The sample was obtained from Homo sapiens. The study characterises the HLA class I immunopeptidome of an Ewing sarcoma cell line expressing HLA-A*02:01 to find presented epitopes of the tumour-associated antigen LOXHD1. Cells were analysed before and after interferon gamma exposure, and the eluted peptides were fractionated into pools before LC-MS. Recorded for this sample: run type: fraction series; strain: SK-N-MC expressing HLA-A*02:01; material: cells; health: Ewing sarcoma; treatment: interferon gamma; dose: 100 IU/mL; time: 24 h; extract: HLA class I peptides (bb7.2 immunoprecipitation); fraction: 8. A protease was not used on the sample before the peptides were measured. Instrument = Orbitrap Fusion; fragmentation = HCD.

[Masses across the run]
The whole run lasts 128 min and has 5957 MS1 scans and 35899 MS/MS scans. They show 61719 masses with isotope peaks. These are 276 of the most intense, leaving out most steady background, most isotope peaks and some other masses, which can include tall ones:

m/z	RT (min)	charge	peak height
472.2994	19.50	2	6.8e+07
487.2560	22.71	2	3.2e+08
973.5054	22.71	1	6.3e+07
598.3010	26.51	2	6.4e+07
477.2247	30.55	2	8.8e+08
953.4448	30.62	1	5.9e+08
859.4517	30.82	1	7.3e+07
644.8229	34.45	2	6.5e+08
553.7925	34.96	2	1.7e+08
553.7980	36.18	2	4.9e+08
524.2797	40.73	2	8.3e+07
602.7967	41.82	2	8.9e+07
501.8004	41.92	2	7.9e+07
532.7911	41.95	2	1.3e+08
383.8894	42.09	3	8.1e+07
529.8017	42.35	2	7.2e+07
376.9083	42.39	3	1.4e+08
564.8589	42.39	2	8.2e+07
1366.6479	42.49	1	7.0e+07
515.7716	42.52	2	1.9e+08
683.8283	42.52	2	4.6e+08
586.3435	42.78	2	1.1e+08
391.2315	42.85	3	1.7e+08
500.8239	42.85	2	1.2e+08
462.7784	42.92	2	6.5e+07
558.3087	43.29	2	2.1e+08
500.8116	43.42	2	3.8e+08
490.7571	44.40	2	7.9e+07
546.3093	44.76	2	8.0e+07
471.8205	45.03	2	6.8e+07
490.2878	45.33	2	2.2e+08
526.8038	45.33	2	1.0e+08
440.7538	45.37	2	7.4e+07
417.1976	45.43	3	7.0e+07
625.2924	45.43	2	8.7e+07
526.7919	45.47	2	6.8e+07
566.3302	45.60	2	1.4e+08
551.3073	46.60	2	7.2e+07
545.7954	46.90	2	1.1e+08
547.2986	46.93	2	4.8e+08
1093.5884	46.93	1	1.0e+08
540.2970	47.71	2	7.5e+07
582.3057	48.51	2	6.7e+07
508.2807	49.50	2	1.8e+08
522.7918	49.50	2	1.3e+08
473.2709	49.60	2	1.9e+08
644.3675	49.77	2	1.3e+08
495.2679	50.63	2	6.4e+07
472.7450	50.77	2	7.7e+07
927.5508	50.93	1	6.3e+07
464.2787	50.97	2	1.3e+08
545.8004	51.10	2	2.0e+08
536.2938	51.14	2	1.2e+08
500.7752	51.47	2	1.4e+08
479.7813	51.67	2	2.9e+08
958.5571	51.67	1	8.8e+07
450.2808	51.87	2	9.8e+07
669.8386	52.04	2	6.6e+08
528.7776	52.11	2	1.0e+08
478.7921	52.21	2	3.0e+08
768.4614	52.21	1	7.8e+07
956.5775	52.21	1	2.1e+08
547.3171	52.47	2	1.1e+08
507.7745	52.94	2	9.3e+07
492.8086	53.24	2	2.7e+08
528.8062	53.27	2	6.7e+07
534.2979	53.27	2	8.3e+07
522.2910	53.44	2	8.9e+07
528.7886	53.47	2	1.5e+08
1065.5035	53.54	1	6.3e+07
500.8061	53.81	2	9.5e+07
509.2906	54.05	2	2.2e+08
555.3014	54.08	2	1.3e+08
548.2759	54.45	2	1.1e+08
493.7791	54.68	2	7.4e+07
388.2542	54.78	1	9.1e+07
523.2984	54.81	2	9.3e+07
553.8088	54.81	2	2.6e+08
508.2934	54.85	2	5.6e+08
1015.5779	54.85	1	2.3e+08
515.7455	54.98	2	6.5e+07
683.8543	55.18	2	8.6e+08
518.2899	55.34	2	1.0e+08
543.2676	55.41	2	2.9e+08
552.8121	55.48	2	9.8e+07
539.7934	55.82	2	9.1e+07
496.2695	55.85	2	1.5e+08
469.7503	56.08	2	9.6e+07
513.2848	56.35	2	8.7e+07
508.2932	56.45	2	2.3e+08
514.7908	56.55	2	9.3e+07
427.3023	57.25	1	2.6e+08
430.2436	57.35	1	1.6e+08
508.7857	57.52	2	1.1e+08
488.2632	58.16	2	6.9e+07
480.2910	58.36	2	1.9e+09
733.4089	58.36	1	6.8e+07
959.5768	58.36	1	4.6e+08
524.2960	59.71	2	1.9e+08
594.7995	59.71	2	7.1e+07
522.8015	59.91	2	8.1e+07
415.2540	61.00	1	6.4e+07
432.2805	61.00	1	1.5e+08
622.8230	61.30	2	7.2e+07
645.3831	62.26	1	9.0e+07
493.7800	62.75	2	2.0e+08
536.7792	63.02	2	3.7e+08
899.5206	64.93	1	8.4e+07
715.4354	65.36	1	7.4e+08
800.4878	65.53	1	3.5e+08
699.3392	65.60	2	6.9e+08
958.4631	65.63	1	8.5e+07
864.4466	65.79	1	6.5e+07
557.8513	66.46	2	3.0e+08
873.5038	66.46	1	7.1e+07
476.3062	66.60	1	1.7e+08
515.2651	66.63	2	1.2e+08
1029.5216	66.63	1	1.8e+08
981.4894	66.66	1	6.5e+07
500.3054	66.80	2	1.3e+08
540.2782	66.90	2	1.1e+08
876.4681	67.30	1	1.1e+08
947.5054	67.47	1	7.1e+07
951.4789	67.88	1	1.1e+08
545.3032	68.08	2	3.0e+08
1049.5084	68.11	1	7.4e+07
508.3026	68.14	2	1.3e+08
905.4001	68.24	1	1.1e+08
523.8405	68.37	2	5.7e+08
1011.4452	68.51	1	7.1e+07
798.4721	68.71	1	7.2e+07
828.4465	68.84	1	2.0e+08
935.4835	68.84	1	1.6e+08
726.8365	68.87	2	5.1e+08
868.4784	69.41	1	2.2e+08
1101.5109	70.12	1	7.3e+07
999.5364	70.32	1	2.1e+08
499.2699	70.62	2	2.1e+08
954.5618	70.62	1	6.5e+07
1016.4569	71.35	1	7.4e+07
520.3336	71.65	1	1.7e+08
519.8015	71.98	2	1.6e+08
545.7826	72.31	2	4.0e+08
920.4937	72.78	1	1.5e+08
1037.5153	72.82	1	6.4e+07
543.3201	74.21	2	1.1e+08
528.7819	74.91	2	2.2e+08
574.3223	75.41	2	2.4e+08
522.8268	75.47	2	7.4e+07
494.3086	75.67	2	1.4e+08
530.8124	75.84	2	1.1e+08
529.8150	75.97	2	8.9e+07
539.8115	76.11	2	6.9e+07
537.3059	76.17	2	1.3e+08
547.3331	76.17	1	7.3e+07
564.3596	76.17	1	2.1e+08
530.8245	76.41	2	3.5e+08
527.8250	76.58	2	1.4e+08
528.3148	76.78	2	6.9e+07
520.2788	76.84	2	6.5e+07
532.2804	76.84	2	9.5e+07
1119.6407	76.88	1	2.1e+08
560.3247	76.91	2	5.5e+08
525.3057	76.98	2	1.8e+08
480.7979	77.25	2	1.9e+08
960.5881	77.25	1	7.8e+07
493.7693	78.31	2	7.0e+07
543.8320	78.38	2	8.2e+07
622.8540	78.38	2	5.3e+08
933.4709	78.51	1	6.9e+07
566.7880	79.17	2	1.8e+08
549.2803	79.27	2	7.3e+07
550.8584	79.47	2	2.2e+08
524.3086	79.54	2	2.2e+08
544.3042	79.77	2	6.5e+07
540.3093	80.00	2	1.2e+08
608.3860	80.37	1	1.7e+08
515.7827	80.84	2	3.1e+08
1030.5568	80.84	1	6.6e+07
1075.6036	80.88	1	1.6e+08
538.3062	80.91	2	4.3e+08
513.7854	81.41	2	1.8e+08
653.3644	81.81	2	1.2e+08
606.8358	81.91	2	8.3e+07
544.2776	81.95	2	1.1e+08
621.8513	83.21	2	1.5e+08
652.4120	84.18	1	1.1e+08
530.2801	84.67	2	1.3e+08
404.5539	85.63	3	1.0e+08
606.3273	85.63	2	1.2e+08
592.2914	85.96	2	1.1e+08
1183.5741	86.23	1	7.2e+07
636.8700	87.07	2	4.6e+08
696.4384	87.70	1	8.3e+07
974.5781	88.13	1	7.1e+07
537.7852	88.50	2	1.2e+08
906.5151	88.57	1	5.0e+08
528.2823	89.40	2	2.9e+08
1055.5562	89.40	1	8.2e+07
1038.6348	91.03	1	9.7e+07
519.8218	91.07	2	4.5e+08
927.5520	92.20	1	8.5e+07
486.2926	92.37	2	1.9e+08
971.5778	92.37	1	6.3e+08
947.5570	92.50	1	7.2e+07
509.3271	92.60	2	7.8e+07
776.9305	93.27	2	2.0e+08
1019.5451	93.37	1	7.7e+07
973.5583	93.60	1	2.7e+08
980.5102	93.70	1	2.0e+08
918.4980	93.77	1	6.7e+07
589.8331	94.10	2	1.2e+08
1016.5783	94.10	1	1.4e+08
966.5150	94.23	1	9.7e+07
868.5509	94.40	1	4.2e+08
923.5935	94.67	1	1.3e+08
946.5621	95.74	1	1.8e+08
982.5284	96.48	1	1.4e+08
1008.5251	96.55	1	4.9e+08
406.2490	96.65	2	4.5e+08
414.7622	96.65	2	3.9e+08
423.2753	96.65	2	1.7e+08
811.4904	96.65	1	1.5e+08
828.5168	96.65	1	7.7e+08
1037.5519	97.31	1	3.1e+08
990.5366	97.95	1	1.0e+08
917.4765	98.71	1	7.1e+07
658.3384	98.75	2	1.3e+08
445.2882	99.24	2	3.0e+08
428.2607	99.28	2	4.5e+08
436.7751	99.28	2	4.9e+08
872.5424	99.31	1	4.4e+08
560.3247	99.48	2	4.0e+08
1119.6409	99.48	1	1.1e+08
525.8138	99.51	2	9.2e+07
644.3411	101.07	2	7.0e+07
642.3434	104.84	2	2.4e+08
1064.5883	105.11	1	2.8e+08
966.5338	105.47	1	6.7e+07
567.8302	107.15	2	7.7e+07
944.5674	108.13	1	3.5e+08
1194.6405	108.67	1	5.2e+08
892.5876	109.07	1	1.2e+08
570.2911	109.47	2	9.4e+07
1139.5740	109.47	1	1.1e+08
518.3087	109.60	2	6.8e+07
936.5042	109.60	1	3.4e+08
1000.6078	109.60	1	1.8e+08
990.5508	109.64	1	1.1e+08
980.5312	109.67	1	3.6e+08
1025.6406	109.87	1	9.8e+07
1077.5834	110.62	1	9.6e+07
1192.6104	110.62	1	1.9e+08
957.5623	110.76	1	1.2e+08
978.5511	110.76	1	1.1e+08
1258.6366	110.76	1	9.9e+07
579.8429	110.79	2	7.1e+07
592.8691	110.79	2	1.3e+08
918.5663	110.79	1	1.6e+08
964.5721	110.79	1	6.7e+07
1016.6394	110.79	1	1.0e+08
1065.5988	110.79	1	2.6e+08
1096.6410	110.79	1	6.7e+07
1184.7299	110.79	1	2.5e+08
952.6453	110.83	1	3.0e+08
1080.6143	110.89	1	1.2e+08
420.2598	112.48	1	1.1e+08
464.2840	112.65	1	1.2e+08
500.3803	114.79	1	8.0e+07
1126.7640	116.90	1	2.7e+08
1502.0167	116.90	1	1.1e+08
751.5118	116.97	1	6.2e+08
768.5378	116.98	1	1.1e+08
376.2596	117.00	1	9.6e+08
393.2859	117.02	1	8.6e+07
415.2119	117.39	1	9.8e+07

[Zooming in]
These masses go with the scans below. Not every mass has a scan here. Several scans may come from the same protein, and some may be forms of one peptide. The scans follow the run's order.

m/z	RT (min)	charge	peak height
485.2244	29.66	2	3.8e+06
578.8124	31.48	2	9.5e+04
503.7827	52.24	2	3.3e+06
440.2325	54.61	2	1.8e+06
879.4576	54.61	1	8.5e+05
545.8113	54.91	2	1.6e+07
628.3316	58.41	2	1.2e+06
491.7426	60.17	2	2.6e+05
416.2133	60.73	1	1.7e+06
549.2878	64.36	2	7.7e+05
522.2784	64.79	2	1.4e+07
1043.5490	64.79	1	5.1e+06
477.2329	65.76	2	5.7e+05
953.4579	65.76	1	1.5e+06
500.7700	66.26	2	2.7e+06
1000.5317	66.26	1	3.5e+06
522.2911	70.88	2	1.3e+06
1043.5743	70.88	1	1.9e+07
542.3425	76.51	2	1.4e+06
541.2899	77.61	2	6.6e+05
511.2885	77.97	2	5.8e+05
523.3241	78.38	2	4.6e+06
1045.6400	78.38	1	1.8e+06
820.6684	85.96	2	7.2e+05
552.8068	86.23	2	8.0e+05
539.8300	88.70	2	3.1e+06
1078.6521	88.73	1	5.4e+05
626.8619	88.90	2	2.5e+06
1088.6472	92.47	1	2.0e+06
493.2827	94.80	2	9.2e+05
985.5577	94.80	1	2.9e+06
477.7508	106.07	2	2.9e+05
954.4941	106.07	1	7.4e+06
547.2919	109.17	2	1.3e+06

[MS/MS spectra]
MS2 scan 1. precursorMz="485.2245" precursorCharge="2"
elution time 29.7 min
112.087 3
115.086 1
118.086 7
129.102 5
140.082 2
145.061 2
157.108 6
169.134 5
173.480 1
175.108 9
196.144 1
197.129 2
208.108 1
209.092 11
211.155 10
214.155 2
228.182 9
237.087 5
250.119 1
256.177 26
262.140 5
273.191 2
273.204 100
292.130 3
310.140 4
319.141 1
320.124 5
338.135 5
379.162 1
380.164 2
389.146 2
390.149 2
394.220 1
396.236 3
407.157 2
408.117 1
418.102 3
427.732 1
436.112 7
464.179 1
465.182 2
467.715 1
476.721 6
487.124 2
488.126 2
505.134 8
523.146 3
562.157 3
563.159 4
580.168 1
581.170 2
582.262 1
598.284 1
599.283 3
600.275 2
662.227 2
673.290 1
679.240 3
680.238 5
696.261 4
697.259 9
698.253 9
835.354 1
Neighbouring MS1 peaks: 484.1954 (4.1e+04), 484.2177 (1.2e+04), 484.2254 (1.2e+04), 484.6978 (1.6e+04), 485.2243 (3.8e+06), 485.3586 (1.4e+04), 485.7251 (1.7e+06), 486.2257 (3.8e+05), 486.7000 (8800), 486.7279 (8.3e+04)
Interpretation: no confident match

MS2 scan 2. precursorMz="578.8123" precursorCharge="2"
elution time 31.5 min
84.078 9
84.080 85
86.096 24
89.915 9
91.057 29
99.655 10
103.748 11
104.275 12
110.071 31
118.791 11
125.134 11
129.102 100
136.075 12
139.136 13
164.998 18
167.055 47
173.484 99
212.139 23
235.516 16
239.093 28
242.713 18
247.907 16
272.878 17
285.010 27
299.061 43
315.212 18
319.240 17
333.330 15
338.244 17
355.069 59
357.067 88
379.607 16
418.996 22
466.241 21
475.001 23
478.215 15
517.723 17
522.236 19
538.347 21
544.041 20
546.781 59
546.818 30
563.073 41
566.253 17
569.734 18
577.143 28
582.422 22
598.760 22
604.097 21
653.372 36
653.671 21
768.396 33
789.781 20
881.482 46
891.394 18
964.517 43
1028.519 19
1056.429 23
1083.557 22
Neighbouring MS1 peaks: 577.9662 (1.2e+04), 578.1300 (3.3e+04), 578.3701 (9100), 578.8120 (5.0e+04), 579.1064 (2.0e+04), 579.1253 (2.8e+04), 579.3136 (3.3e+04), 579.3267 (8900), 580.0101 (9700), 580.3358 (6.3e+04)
Interpretation: KM[+15.9949]IDDRHIL, 0.90
Assigned peaks:
84.080	imm(K-NH3)
86.096	imm(L/I)
110.071	imm(H)
212.139	b2-CH4SO
538.347	y4
653.372	y5
768.396	y6
881.482	y7
964.517	y8-CH4SO
1028.519	y8

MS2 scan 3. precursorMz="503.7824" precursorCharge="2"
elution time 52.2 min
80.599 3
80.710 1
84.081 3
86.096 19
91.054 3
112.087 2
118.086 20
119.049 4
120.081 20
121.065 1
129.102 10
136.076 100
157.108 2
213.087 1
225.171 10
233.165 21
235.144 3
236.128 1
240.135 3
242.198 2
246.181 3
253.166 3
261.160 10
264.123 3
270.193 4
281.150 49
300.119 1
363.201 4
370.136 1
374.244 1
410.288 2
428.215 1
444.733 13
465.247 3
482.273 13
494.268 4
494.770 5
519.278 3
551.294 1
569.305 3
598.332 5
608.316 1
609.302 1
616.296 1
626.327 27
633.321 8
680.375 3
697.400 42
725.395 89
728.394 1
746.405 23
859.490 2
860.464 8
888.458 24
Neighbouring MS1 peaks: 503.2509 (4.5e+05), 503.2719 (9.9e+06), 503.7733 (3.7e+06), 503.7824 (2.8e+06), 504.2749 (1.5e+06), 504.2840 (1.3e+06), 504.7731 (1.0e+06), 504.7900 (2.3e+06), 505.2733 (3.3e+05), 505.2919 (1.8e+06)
Interpretation: FIINGSEKV, 0.99
Assigned peaks:
84.081	imm(K-NH3)
86.096	imm(L/I)
118.086	y1
120.081	imm(F)
233.165	a2
246.181	y2
261.160	b2
374.244	b3
519.278	y5
616.296	y6-NH3
633.321	y6
728.394	y7-H2O
746.405	y7
859.490	y8
Likely co-fragmented peptide: RLPDSGVYV, charge 2, m/z 503.27; its peaks: b2 270.193, y2 281.150, b4 482.273, b5 569.305, b6 626.327, b7 725.395, b8 888.458

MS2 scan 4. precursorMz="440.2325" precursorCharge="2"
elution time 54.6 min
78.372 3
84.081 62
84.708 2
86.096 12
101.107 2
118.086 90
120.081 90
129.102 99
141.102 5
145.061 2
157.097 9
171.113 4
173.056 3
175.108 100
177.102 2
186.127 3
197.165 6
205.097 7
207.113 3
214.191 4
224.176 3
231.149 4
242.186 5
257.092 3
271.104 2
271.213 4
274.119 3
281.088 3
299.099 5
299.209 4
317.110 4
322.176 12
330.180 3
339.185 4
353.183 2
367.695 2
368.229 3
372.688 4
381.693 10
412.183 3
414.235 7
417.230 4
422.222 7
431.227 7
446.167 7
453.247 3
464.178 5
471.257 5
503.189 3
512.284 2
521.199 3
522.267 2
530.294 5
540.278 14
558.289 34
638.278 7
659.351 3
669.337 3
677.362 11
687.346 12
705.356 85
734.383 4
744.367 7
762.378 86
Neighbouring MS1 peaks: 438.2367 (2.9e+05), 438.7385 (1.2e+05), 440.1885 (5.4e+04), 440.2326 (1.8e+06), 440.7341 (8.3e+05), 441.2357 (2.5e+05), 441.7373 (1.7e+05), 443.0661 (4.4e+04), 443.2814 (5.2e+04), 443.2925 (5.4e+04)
Interpretation: KLGDGSFGV, 0.99
Assigned peaks:
84.081	imm(K-NH3)
86.096	imm(L/I)
101.107	a1
118.086	y1
120.081	imm(F)
145.061	int GS
157.097	y2-H2O
171.113	int LG
173.056	int GD
175.108	y2
177.102	int FG-CO
205.097	int FG
214.191	a2
224.176	b2-H2O
242.186	b2
271.213	a3
299.209	b3
317.110	int GDGS
322.176	y3
353.183	b7²⁺
372.688	b8-H2O²⁺
381.693	b8²⁺
414.235	b4
431.227	p-H2O²⁺
453.247	b5-H2O
471.257	b5
530.294	a6
540.278	b6-H2O
558.289	b6
638.278	y7
677.362	a7
687.346	b7-H2O
705.356	b7
734.383	a8
744.367	b8-H2O
762.378	b8

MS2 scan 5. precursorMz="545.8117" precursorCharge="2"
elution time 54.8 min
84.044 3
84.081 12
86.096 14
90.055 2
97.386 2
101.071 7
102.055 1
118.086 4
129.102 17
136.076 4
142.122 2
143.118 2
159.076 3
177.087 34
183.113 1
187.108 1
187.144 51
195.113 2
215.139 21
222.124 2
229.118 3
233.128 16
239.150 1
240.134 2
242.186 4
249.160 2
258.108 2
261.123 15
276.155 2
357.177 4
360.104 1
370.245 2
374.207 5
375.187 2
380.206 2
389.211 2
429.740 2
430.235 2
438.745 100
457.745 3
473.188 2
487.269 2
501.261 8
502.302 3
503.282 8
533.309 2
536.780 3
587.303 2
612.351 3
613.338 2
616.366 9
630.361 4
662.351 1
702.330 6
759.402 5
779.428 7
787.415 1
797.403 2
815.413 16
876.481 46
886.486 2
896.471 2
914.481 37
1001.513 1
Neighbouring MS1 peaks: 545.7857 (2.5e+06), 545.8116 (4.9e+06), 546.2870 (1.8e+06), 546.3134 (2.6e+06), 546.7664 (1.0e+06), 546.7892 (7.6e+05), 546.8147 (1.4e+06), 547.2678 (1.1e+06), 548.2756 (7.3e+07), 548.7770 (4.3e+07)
Interpretation: TLPYIKQEV, 0.99
Assigned peaks:
84.044	imm(E-H2O)
84.081	imm(K-NH3)
86.096	imm(L/I)
101.071	imm(Q)
102.055	imm(E)
118.086	y1
136.076	imm(Y)
187.144	a2
215.139	b2
229.118	y2-H2O
233.128	int PY-CO
242.186	int IK
258.108	int QE
261.123	int PY
357.177	y3-H2O
370.245	int IKQ
374.207	int LPY
375.187	y3
429.740	y7-H2O²⁺
430.235	y7-NH3²⁺
438.745	y7²⁺
487.269	b8²⁺
502.302	int PYIK
503.282	y4
533.309	int YIKQ
616.366	y5
630.361	int PYIKQ
759.402	int PYIKQE
779.428	y6
876.481	y7

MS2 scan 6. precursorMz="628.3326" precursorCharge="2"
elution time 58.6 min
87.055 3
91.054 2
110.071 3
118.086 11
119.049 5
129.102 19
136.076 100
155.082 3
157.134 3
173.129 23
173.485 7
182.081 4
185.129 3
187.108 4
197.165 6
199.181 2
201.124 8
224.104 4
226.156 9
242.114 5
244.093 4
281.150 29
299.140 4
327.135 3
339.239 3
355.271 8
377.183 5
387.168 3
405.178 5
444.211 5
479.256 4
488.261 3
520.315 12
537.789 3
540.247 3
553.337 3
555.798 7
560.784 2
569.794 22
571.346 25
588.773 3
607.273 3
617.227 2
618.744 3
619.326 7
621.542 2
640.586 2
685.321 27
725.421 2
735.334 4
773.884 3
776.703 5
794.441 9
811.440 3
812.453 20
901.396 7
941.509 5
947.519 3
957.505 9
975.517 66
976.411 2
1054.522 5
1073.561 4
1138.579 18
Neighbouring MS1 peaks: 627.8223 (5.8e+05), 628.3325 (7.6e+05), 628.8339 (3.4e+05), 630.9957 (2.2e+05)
Interpretation: KIISEPGSYYV, 0.99
Assigned peaks:
118.086	y1
136.076	imm(Y)
155.082	int PG
173.129	int IS-CO
201.124	int IS
224.104	int PGS-H2O
242.114	int PGS
281.150	y2
299.140	int YY-CO
327.135	int YY
355.271	b3
405.178	int PGSY
444.211	y3
479.256	b9-H2O²⁺
488.261	b9²⁺
553.337	b5-H2O
560.784	b10-H2O²⁺
569.794	b10²⁺
571.346	b5
619.326	p-H2O²⁺
685.321	y6
725.421	b7
794.441	b8-H2O
812.453	b8
901.396	y8
947.519	a9
957.505	b9-H2O
975.517	b9
1138.579	b10

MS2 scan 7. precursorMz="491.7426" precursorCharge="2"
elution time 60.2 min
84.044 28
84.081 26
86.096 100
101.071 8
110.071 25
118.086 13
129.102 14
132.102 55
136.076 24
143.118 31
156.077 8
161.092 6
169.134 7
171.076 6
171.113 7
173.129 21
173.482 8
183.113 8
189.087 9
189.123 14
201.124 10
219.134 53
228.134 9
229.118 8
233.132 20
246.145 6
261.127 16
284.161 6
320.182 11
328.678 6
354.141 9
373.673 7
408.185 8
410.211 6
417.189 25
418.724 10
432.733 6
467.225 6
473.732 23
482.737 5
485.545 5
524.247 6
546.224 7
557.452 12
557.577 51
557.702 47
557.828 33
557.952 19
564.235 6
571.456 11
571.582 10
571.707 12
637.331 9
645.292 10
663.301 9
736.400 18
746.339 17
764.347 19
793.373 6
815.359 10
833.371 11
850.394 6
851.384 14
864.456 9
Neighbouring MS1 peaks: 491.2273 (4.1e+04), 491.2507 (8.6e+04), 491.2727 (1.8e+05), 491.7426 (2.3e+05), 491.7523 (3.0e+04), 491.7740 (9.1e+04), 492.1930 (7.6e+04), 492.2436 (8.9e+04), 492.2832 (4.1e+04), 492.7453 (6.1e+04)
Interpretation: M[+15.9949]LSESVTSI, 0.99
Assigned peaks:
84.044	imm(E-H2O)
86.096	imm(L/I)
132.102	y1
201.124	y2-H2O
219.134	y2
233.132	a2
261.127	b2
284.161	b3-CH4SO
320.182	y3
482.737	p-H2O²⁺
546.224	b5-H2O
564.235	b5
645.292	b6-H2O
663.301	b6
746.339	b7-H2O
764.347	b7
833.371	b8-H2O
851.384	b8

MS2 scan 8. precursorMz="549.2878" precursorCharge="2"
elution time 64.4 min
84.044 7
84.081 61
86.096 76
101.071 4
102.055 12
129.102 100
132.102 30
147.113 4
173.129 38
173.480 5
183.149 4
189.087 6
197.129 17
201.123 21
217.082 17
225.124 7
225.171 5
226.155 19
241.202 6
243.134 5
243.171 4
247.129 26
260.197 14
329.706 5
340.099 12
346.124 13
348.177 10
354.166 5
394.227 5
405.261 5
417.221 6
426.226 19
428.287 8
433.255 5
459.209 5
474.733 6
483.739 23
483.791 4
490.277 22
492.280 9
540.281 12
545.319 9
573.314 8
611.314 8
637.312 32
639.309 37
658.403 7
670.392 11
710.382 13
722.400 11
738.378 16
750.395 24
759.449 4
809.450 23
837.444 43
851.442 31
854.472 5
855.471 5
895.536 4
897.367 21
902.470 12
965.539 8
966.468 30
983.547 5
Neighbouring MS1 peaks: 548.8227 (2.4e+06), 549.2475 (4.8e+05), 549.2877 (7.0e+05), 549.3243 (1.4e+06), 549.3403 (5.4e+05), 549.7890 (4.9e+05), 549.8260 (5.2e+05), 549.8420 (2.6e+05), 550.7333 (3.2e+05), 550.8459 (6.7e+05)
Interpretation: RLYGM[+15.9949]ITDL, 0.99
Assigned peaks:
86.096	imm(L/I)
132.102	y1
247.129	y2
348.177	y3
405.261	a3
417.221	b7-H2O²⁺
426.226	b7²⁺
433.255	b3
474.733	b8-H2O²⁺
483.739	b8²⁺
490.277	b4
540.281	p-H2O²⁺
573.314	b5-CH4SO
637.312	b5
722.400	a6
750.395	b6
851.442	b7
902.470	b8-CH4SO
966.468	b8

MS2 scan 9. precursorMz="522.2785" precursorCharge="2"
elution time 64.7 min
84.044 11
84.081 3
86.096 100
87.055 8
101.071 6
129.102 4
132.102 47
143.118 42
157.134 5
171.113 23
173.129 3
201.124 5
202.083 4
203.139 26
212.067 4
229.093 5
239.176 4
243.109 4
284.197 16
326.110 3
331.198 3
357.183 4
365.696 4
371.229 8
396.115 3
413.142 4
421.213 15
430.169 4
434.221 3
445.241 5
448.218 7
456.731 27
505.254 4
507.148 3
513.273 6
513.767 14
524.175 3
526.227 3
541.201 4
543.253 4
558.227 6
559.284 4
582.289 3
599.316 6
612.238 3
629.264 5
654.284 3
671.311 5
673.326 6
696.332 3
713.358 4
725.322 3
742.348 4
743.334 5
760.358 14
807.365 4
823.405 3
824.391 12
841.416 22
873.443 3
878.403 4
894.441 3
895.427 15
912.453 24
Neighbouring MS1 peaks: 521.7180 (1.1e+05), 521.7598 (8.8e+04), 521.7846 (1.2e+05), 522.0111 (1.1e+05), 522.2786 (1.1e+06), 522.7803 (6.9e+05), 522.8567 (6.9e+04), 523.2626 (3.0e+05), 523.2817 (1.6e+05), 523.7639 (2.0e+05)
Interpretation: GLLSNNNQAL, 0.99
Assigned peaks:
84.044	imm(Q-NH3)
86.096	imm(L/I)
87.055	imm(N)
101.071	imm(Q)
132.102	y1
143.118	a2
171.113	b2
173.129	int LS-CO
201.124	int LS
202.083	int SN
203.139	y2
229.093	int NN
243.109	int NQ
284.197	b3
331.198	y3
371.229	b4
430.169	int SNNN
445.241	y4
513.273	p-H2O²⁺
513.767	p-NH3²⁺
559.284	y5
582.289	b6-NH3
599.316	b6
673.326	y6
696.332	b7-NH3
713.358	b7
742.348	y7-H2O
743.334	y7-NH3
760.358	y7
823.405	b8-H2O
824.391	b8-NH3
841.416	b8
873.443	y8
894.441	b9-H2O
895.427	b9-NH3
912.453	b9

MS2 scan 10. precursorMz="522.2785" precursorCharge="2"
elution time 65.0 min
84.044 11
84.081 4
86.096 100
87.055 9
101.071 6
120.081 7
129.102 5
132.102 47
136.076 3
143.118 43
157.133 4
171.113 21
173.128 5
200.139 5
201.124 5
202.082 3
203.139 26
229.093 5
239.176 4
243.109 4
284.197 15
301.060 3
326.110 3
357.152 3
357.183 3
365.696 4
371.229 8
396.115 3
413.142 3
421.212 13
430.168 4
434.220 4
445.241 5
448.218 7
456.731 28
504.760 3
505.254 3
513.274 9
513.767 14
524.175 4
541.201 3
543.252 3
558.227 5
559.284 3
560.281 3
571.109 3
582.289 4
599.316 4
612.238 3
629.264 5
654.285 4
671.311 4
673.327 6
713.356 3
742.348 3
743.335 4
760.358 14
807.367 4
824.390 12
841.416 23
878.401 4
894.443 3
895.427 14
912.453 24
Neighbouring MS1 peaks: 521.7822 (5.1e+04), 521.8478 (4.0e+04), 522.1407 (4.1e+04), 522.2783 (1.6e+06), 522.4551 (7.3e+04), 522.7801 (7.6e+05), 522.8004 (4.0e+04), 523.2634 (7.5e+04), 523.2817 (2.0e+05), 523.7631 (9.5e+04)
The same precursor as scan 9 and at about the same time. Shared peaks include that scan's b8, b9, y1, y2, y4, y5, y6 and y7.
Interpretation: GLLSNNNQAL, 0.99
Assigned peaks:
84.044	imm(Q-NH3)
86.096	imm(L/I)
87.055	imm(N)
101.071	imm(Q)
132.102	y1
143.118	a2
171.113	b2
173.128	int LS-CO
201.124	int LS
202.082	int SN
203.139	y2
229.093	int NN
243.109	int NQ
284.197	b3
357.152	int NNQ
371.229	b4
430.168	int SNNN
445.241	y4
513.274	p-H2O²⁺
513.767	p-NH3²⁺
559.284	y5
582.289	b6-NH3
599.316	b6
673.327	y6
713.356	b7
742.348	y7-H2O
743.335	y7-NH3
760.358	y7
824.390	b8-NH3
841.416	b8
894.443	b9-H2O
895.427	b9-NH3
912.453	b9

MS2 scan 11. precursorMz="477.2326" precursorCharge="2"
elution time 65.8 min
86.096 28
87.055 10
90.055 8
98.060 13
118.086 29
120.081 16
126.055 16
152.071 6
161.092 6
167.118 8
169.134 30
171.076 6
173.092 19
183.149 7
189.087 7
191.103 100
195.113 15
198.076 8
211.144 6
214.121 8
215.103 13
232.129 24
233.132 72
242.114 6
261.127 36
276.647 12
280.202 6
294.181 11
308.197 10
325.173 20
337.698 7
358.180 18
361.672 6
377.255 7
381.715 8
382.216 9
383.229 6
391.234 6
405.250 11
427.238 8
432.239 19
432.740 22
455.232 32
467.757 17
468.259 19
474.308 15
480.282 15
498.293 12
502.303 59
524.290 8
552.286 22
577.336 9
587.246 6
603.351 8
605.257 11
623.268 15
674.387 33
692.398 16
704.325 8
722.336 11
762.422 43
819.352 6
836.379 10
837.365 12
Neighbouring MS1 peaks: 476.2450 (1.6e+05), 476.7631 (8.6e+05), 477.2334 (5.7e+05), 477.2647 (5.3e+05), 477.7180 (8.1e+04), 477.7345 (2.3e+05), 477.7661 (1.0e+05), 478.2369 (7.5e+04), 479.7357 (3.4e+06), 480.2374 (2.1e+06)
Interpretation: TSAESFVNV, 0.99
Assigned peaks:
87.055	imm(N)
118.086	y1
120.081	imm(F)
161.092	a2
171.076	b2-H2O
189.087	b2
214.121	y2-H2O
215.103	y2-NH3
232.129	y2
242.114	b3-H2O
605.257	b6-H2O
623.268	b6
704.325	b7-H2O
722.336	b7
819.352	b8-NH3
836.379	b8
Likely co-fragmented peptide: M[+15.9949]LPPPPLTA, charge 2, m/z 476.76; its peaks: y1 90.055, y2 191.103, b2 261.127, b3 358.180, b4 455.232, y5 498.293, b5 552.286, y7 692.398, b7 762.422

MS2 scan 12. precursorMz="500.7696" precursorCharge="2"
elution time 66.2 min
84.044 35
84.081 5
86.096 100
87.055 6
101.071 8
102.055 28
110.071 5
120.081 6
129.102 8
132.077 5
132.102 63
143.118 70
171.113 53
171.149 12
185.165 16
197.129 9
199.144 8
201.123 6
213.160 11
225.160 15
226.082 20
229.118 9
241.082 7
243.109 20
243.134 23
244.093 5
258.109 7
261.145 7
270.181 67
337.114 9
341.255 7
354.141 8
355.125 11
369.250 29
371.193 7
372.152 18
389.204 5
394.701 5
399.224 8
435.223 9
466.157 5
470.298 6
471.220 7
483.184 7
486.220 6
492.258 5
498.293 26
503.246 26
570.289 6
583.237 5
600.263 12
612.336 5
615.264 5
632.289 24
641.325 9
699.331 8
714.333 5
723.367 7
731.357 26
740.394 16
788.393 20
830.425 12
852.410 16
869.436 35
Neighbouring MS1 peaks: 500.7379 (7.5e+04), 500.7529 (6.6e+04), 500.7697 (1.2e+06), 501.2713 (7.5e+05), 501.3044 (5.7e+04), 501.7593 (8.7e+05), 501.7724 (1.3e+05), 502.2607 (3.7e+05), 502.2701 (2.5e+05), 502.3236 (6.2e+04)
Interpretation: GLVVENQEL, 0.99
Assigned peaks:
84.044	imm(E-H2O)
86.096	imm(L/I)
87.055	imm(N)
101.071	imm(Q)
102.055	imm(E)
132.102	y1
143.118	a2
171.113	b2
171.149	int VV-CO
185.165	int LV-CO
199.144	int VV
201.123	int VE-CO
213.160	int LV
226.082	int EN-H2O
229.118	int VE
243.109	int NQ
243.134	y2-H2O
244.093	int EN
258.109	int QE
261.145	y2
270.181	b3
341.255	a4
354.141	int ENQ-H2O
369.250	b4
371.193	y3-H2O
372.152	int ENQ
389.204	y3
470.298	a5
471.220	int VENQ
486.220	y4-NH3
492.258	p-NH3²⁺
498.293	b5
503.246	y4
612.336	b6
615.264	y5-NH3
632.289	y5
714.333	y6-NH3
723.367	b7-NH3
731.357	y6
740.394	b7
830.425	y7
852.410	b8-NH3
869.436	b8

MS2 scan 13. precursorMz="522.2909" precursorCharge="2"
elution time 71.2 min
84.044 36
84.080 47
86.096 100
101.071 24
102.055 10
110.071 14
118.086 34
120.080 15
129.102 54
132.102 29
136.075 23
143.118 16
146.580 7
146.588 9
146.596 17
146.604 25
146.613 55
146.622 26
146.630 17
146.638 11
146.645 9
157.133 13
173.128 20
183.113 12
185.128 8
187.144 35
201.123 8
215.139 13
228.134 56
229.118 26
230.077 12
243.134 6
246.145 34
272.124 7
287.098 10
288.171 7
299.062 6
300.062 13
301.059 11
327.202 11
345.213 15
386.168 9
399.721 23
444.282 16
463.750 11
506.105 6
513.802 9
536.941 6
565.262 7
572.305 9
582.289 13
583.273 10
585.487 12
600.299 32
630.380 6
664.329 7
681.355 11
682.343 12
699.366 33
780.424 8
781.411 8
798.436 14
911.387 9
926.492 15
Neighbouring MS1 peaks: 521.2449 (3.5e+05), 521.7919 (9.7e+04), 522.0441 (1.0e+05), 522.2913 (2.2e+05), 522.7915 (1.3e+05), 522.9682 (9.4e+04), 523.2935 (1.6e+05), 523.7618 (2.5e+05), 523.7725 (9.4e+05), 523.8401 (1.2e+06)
Interpretation: TLNDGVVVQV, 0.99
Assigned peaks:
84.044	imm(Q-NH3)
86.096	imm(L/I)
101.071	imm(Q)
118.086	y1
187.144	a2
215.139	b2
228.134	y2-H2O
229.118	y2-NH3
246.145	y2
272.124	int DGV
287.098	int NDG
327.202	y3-H2O
345.213	y3
386.168	int NDGV
444.282	y4
572.305	a6
582.289	b6-H2O
583.273	b6-NH3
600.299	b6
681.355	b7-H2O
682.343	b7-NH3
699.366	b7
780.424	b8-H2O
781.411	b8-NH3
798.436	b8
926.492	b9

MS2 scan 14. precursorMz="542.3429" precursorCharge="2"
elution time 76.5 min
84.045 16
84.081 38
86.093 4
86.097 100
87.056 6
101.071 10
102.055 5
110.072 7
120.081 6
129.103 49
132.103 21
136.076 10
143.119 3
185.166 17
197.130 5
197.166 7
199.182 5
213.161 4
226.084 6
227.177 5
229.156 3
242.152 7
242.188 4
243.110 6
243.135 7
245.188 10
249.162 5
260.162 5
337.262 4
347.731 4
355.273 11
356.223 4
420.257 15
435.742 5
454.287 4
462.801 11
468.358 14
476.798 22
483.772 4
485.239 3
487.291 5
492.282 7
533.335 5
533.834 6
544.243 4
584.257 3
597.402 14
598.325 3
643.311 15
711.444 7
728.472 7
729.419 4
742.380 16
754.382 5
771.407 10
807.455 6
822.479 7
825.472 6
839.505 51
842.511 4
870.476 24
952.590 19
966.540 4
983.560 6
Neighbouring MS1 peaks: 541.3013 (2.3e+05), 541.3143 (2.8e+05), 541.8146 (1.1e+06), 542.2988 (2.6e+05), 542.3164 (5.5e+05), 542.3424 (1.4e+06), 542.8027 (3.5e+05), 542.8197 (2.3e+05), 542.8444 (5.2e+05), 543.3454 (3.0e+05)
Interpretation: KLLLENQLL, 0.99
Assigned peaks:
84.045	imm(E-H2O)
84.081	imm(K-NH3)
86.097	imm(L/I)
87.056	imm(N)
101.071	imm(Q)
102.055	imm(E)
132.103	y1
227.177	y2-H2O
242.152	int QL
242.188	b2
243.110	int NQ
243.135	int LE
245.188	y2
337.262	b3-H2O
355.273	b3
356.223	b6²⁺
420.257	b7²⁺
468.358	b4
476.798	b8²⁺
485.239	int LENQ
487.291	y4
533.335	p-H2O²⁺
533.834	p-NH3²⁺
597.402	b5
598.325	y5-H2O
711.444	b6
729.419	y6
822.479	b7-NH3
825.472	y7-NH3
839.505	b7
842.511	y7
952.590	b8

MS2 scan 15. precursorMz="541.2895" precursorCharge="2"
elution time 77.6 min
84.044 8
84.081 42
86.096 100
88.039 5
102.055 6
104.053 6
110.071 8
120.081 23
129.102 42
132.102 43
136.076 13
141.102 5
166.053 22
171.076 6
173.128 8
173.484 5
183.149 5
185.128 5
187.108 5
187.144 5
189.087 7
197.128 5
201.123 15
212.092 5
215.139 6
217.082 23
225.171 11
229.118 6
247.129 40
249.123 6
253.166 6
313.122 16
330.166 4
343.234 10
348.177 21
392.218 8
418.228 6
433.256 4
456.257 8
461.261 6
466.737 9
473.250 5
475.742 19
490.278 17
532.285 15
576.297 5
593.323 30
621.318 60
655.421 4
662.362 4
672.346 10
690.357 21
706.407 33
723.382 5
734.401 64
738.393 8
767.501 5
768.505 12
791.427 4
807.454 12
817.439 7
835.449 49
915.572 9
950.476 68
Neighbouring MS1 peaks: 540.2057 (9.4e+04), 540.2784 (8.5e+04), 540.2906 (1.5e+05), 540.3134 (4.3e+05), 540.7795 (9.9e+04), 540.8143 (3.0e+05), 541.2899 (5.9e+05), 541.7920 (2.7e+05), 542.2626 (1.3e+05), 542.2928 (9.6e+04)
Relative to scan 8, the neutral mass is about 16.00 Da lighter. Recurring here: that scan's b3, b4, y1, y2 and y3. Moved by the same mass, divided by the ion's charge: that scan's b5 to 621.318, b6 to 734.401, b7 to 835.449, b7²⁺ to 418.228, b8 to 950.476.
Interpretation: RLYGMITDL, 0.99
Assigned peaks:
86.096	imm(L/I)
88.039	imm(D)
104.053	imm(M)
132.102	y1
136.076	imm(Y)
187.144	int IT-CO
189.087	int TD-CO
197.128	int IT-H2O
215.139	int IT
217.082	int TD
229.118	y2-H2O
247.129	y2
253.166	b2-NH3
330.166	y3-H2O
348.177	y3
418.228	b7²⁺
433.256	b3
461.261	y4
466.737	b8-H2O²⁺
473.250	b4-NH3
475.742	b8²⁺
490.278	b4
532.285	p-H2O²⁺
593.323	a5
621.318	b5
706.407	a6
734.401	b6
807.454	a7
817.439	b7-H2O
835.449	b7
950.476	b8

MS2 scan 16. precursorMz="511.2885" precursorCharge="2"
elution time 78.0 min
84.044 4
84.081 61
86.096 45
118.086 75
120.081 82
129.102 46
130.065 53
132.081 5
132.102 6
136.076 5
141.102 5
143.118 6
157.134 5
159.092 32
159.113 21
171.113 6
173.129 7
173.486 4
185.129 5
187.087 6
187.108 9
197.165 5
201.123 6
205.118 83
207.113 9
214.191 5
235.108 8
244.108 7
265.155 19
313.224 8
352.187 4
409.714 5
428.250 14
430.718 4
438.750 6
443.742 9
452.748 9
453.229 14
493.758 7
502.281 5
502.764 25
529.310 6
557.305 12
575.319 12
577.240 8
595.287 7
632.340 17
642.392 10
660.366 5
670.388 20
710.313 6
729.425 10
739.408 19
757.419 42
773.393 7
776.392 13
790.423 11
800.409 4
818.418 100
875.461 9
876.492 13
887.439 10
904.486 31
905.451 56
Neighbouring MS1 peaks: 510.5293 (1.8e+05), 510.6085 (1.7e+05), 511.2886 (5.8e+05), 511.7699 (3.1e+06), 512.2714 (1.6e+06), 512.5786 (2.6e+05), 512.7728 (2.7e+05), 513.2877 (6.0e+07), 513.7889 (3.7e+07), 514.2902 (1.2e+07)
Interpretation: SLREALSFV, 0.99
Assigned peaks:
84.044	imm(E-H2O)
86.096	imm(L/I)
118.086	y1
120.081	imm(F)
173.129	a2
201.123	b2
265.155	y2
352.187	y3
443.742	b8-H2O²⁺
452.748	b8²⁺
502.281	p-H2O²⁺
529.310	a5
557.305	b5
642.392	a6
670.388	b6
729.425	a7
739.408	b7-H2O
757.419	b7
876.492	a8
904.486	b8
Likely co-fragmented peptide: KIADFGWSV, charge 2, m/z 511.77; its peaks: y2 205.118, b3 313.224, b4 428.250, b5 575.319, y5 595.287, b6 632.340, y6 710.313, b7 818.418, b8 905.451

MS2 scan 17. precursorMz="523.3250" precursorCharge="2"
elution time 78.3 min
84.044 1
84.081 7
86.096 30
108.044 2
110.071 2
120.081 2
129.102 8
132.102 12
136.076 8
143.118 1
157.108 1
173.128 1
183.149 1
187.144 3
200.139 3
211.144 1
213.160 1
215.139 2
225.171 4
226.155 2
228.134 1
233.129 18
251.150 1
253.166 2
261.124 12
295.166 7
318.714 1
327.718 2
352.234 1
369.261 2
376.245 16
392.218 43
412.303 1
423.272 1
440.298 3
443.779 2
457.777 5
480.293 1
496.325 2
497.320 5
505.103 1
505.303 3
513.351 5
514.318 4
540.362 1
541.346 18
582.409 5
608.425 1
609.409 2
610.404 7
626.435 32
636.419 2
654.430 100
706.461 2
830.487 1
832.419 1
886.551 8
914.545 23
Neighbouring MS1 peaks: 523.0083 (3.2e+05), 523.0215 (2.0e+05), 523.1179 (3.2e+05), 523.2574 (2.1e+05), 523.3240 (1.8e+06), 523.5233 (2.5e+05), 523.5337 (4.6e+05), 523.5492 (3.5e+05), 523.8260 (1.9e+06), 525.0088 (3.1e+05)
Interpretation: RIVATLPYI, 0.99
Assigned peaks:
86.096	imm(L/I)
132.102	y1
136.076	imm(Y)
183.149	int LP-CO
187.144	int TL-CO
211.144	int LP
213.160	int IV
215.139	int TL
233.129	int PY-CO
253.166	b2-NH3
261.124	int PY
295.166	y2
318.714	b6-H2O²⁺
327.718	b6²⁺
352.234	b3-NH3
369.261	b3
376.245	b7²⁺
392.218	y3
412.303	a4
423.272	b4-NH3
440.298	b4
457.777	b8²⁺
505.303	y4
513.351	a5
514.318	p-H2O²⁺
541.346	b5
626.435	a6
636.419	b6-H2O
654.430	b6
886.551	a8
914.545	b8

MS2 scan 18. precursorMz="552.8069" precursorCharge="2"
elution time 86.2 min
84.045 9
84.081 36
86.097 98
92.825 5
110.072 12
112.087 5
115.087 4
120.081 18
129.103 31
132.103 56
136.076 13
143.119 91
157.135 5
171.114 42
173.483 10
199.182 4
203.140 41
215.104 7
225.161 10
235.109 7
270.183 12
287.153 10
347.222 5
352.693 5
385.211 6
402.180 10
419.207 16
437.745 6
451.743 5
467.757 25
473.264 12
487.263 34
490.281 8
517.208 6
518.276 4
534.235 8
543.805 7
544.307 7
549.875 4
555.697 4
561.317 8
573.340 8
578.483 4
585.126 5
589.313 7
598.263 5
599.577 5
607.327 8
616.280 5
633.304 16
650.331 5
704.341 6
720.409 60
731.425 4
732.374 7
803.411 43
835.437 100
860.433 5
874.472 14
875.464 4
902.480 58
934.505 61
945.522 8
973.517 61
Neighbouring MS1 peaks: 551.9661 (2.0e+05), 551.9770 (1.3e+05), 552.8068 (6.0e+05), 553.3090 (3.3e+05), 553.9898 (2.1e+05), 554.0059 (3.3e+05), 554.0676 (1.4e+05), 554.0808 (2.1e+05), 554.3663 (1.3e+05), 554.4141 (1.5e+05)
Interpretation: GLVDFRDVAL, 0.99
Assigned peaks:
86.097	imm(L/I)
112.087	imm(R-NH3)
120.081	imm(F)
132.103	y1
143.119	a2
171.114	b2
203.140	y2
215.104	int VD
270.183	b3
385.211	b4
419.207	int DFR
451.743	b8²⁺
467.757	y8²⁺
487.263	b9²⁺
518.276	int VDFR
534.235	int DFRD
543.805	p-H2O²⁺
544.307	p-H2O²⁺+i
573.340	y5
720.409	y6
803.411	b7
835.437	y7
902.480	b8
934.505	y8
945.522	a9
973.517	b9

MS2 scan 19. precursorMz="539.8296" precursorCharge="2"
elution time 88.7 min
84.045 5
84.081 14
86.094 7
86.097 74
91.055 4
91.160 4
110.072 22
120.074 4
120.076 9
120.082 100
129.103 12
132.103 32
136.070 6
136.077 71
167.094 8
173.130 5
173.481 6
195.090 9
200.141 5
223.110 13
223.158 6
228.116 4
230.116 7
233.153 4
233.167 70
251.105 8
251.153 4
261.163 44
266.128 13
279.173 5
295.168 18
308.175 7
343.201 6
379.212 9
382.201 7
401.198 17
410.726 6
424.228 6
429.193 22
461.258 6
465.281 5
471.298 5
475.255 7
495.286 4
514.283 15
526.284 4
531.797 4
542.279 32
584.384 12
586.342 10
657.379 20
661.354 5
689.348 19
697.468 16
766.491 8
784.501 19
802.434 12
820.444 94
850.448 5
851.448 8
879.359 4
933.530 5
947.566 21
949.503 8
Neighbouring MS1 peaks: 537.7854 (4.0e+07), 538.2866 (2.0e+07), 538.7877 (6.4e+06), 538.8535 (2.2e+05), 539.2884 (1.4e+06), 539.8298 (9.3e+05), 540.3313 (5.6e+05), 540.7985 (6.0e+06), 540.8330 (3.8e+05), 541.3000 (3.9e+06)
Interpretation: KLTQILSYL, 0.99
Assigned peaks:
84.045	imm(Q-NH3)
84.081	imm(K-NH3)
86.097	imm(L/I)
132.103	y1
136.077	imm(Y)
295.168	y2
343.201	int LTQ
382.201	y3
465.281	b8-H2O²⁺
471.298	b4
495.286	y4
584.384	b5
697.468	b6
766.491	b7-H2O
784.501	b7
947.566	b8
Likely co-fragmented peptide: FLYAGHIFL, charge 2, m/z 540.80; its peaks: b2 261.163, y2 279.173, b3 424.228, y5 586.342, y6 657.379, b6 689.348, b7 802.434, y7 820.444, y8 933.530, b8 949.503

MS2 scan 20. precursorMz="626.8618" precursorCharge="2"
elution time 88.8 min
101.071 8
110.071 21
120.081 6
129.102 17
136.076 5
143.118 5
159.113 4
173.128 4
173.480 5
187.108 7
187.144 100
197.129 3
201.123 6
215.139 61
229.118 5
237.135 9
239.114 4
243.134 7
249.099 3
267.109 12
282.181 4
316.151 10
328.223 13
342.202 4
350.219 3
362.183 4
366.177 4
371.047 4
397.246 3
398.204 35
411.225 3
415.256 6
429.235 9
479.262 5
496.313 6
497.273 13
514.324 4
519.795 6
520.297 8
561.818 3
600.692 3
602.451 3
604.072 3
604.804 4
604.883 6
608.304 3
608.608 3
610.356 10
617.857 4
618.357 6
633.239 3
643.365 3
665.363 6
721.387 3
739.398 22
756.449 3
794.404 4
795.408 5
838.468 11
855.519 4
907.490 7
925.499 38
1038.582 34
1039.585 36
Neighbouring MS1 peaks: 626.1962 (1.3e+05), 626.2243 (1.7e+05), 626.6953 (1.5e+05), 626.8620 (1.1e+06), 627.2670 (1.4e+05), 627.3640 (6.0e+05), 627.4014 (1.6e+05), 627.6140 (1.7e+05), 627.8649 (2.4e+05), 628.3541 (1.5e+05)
Interpretation: TLLSVEIVHEL, 0.99
Assigned peaks:
110.071	imm(H)
159.113	int SV-CO
173.128	int LS-CO
187.108	int SV
187.144	a2
197.129	b2-H2O
201.123	int LS
215.139	b2
229.118	int VE
237.135	int VH
239.114	int HE-CO
243.134	y2-H2O
249.099	int HE-H2O
267.109	int HE
316.151	int SVE
328.223	b3
342.202	int VEI
350.219	int IVH
366.177	int VHE
397.246	b4-H2O
398.204	y3
415.256	b4
429.235	int LSVE
479.262	y4-H2O
496.313	b5-H2O
497.273	y4
514.324	b5
519.795	y9²⁺
520.297	y9²⁺+i
610.356	y5
617.857	p-H2O²⁺
618.357	p-H2O²⁺+i
643.365	b6
721.387	y6-H2O
739.398	y6
756.449	b7
838.468	y7
855.519	b8
907.490	y8-H2O
925.499	y8
1038.582	y9
1039.585	y9+i

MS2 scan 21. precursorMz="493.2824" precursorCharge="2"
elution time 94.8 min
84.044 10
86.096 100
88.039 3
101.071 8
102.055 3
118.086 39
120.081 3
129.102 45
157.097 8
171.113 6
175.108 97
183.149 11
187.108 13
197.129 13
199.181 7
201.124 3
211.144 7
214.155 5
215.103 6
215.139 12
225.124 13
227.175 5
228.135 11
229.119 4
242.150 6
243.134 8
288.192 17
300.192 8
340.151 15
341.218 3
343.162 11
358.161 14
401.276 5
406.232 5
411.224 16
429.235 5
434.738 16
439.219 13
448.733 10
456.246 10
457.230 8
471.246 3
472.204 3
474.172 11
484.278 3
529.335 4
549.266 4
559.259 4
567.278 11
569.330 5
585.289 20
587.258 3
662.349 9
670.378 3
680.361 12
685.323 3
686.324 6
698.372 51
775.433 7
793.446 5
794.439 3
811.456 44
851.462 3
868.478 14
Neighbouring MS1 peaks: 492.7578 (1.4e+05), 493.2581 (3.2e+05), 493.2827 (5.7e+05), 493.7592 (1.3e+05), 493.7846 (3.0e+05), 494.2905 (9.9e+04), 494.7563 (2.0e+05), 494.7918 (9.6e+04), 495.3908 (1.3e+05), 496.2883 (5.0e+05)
Interpretation: ELDVQIIGV, 0.99
Assigned peaks:
84.044	imm(E-H2O)
86.096	imm(L/I)
88.039	imm(D)
101.071	imm(Q)
102.055	a1
118.086	y1
157.097	y2-H2O
171.113	int IG
175.108	y2
187.108	int DV-CO
199.181	int II-CO
201.124	int LD-CO
214.155	int QI-CO
215.103	int DV
215.139	a2
225.124	b2-H2O
227.175	int II
228.135	int VQ
229.119	int LD
242.150	int QI
243.134	b2
288.192	y3
340.151	b3-H2O
341.218	int VQI
343.162	int DVQ
358.161	b3
401.276	y4
429.235	a4
439.219	b4-H2O
456.246	int LDVQ
457.230	b4
484.278	p-H2O²⁺
529.335	y5
567.278	b5-H2O
585.289	b5
670.378	a6
680.361	b6-H2O
698.372	b6
793.446	b7-H2O
811.456	b7
868.478	b8

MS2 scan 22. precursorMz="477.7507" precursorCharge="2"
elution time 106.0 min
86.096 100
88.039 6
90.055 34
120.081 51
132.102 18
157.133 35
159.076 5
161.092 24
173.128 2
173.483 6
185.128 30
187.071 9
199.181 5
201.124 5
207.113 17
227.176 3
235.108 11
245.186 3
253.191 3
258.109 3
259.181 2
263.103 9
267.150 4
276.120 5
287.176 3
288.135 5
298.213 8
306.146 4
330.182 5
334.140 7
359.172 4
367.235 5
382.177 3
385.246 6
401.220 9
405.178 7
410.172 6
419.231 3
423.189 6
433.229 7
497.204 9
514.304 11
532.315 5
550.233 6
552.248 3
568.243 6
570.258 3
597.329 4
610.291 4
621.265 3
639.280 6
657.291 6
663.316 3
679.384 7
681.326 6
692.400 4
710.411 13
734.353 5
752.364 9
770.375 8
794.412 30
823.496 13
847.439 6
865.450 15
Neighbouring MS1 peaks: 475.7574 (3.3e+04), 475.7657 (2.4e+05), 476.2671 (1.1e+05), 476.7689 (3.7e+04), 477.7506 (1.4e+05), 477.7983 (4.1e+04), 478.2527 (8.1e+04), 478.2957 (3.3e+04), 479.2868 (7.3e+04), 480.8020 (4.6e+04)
Interpretation: ALISFFDAA, 0.99
Assigned peaks:
86.096	imm(L/I)
88.039	imm(D)
90.055	y1
120.081	imm(F)
157.133	a2
159.076	int DA-CO
161.092	y2
173.128	int IS-CO
185.128	b2
187.071	int DA
199.181	int LI-CO
201.124	int IS
207.113	int SF-CO
227.176	int LI
235.108	int SF
258.109	y3-H2O
263.103	int FD
276.120	y3
298.213	b3
334.140	int FDA
367.235	b4-H2O
382.177	int SFF
385.246	b4
405.178	y4-H2O
410.172	int FFD
423.189	y4
497.204	int SFFD
514.304	b5-H2O
532.315	b5
552.248	y5-H2O
570.258	y5
639.280	y6-H2O
657.291	y6
679.384	b6
752.364	y7-H2O
770.375	y7
794.412	b7
847.439	b8-H2O
865.450	b8

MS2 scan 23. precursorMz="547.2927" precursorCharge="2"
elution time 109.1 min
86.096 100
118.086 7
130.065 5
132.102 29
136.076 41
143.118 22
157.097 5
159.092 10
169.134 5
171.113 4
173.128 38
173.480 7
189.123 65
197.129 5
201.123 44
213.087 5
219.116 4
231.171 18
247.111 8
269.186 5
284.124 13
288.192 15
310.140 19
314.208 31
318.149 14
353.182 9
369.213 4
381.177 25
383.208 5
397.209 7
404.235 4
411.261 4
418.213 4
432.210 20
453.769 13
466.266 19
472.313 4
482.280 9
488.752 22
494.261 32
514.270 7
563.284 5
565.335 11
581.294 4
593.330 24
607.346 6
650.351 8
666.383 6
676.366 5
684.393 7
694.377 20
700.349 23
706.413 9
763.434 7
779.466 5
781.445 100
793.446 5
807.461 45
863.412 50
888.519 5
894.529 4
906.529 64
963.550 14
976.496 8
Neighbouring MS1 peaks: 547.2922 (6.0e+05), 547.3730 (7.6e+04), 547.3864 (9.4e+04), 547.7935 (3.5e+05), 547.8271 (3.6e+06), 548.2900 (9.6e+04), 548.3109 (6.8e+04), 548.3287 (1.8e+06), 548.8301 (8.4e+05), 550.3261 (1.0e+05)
Interpretation: M[+15.9949]VAPVWYLV, 0.99
Assigned peaks:
86.096	imm(L/I)
118.086	y1
136.076	imm(Y)
159.092	imm(W)
219.116	a2
231.171	y2
247.111	b2
318.149	b3
383.208	int PVW
514.270	b5
700.349	b6
863.412	b7
976.496	b8
Likely co-fragmented peptide: SLLPPDALVGL, charge 2, m/z 547.83; its peaks: y1 132.102, y2 189.123, b2 201.123, y3 288.192, b3 314.208, b4 411.261, y5 472.313, y7 684.393, b7 694.377, y8 781.445, b8 807.461, y9 894.529, b9 906.529, b10 963.550

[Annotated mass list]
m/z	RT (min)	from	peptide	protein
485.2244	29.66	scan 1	unassigned	-
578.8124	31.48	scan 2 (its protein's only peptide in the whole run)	KM[+15.9949]IDDRHIL	ANKRD12 (rests on one peptide)
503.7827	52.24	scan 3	FIINGSEKV	POLR2B
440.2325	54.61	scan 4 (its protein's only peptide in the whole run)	KLGDGSFGV	TNK2 (rests on one peptide)
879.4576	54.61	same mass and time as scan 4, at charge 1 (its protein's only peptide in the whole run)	KLGDGSFGV	TNK2 (rests on one peptide)
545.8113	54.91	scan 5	TLPYIKQEV	POLR2B
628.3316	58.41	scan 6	KIISEPGSYYV	AZIN1
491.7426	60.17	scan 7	M[+15.9949]LSESVTSI	BBS7
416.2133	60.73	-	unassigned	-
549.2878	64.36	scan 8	RLYGM[+15.9949]ITDL	BBS7
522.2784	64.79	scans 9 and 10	GLLSNNNQAL	G3BP1
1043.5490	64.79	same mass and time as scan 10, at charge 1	GLLSNNNQAL	G3BP1
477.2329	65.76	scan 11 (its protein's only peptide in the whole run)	TSAESFVNV	RAB35 (rests on one peptide)
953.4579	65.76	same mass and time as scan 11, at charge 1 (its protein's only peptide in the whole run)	TSAESFVNV	RAB35 (rests on one peptide)
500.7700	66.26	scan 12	GLVVENQEL	XBP1
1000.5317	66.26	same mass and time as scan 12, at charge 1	GLVVENQEL	XBP1
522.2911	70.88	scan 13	TLNDGVVVQV	G3BP1
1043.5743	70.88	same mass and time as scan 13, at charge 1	TLNDGVVVQV	G3BP1
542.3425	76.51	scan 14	KLLLENQLL	XBP1
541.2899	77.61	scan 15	RLYGMITDL	BBS7
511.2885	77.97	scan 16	SLREALSFV	JAK2
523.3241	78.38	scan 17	RIVATLPYI	POLR2B
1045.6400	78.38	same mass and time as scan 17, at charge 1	RIVATLPYI	POLR2B
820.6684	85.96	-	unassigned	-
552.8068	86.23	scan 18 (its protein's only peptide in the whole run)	GLVDFRDVAL	LPCAT4 (rests on one peptide)
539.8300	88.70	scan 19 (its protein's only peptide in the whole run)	KLTQILSYL	IK (rests on one peptide)
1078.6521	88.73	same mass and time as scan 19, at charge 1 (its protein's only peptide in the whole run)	KLTQILSYL	IK (rests on one peptide)
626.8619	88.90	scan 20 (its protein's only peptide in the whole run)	TLLSVEIVHEL	CMTR1 (rests on one peptide)
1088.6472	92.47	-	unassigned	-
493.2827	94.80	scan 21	ELDVQIIGV	AZIN1
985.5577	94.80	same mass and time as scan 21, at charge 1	ELDVQIIGV	AZIN1
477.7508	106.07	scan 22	ALISFFDAA	BBS7
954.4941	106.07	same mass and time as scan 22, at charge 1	ALISFFDAA	BBS7
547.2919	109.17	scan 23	M[+15.9949]VAPVWYLV	DDRGK1

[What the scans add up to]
- Scans 3, 5 and 17: 3 peptides of DNA-directed RNA polymerase II subunit RPB2 (POLR2B, P30876). These scans cover residues 185-193 and 255-267 of its 1174 residues.
- Scans 6 and 21: 2 peptides of Antizyme inhibitor 1 (AZIN1, O14977). These scans cover residues 186-194 and 267-277 of its 448 residues.
- Scans 7, 8, 15 and 22: 3 peptides of BBSome complex member BBS7 (BBS7, Q8IWZ6). These scans cover residues 284-292, 669-677 and 707-715 of its 715 residues.
- Scans 9, 10 and 13: 2 peptides of Ras GTPase-activating protein-binding protein 1 (G3BP1, Q13283). These scans cover residues 85-94 and 96-105 of its 466 residues.
- Scans 12 and 14: 2 peptides of X-box-binding protein 1 (XBP1, P17861). These scans cover residues 111-119 and 125-133 of its 261 residues.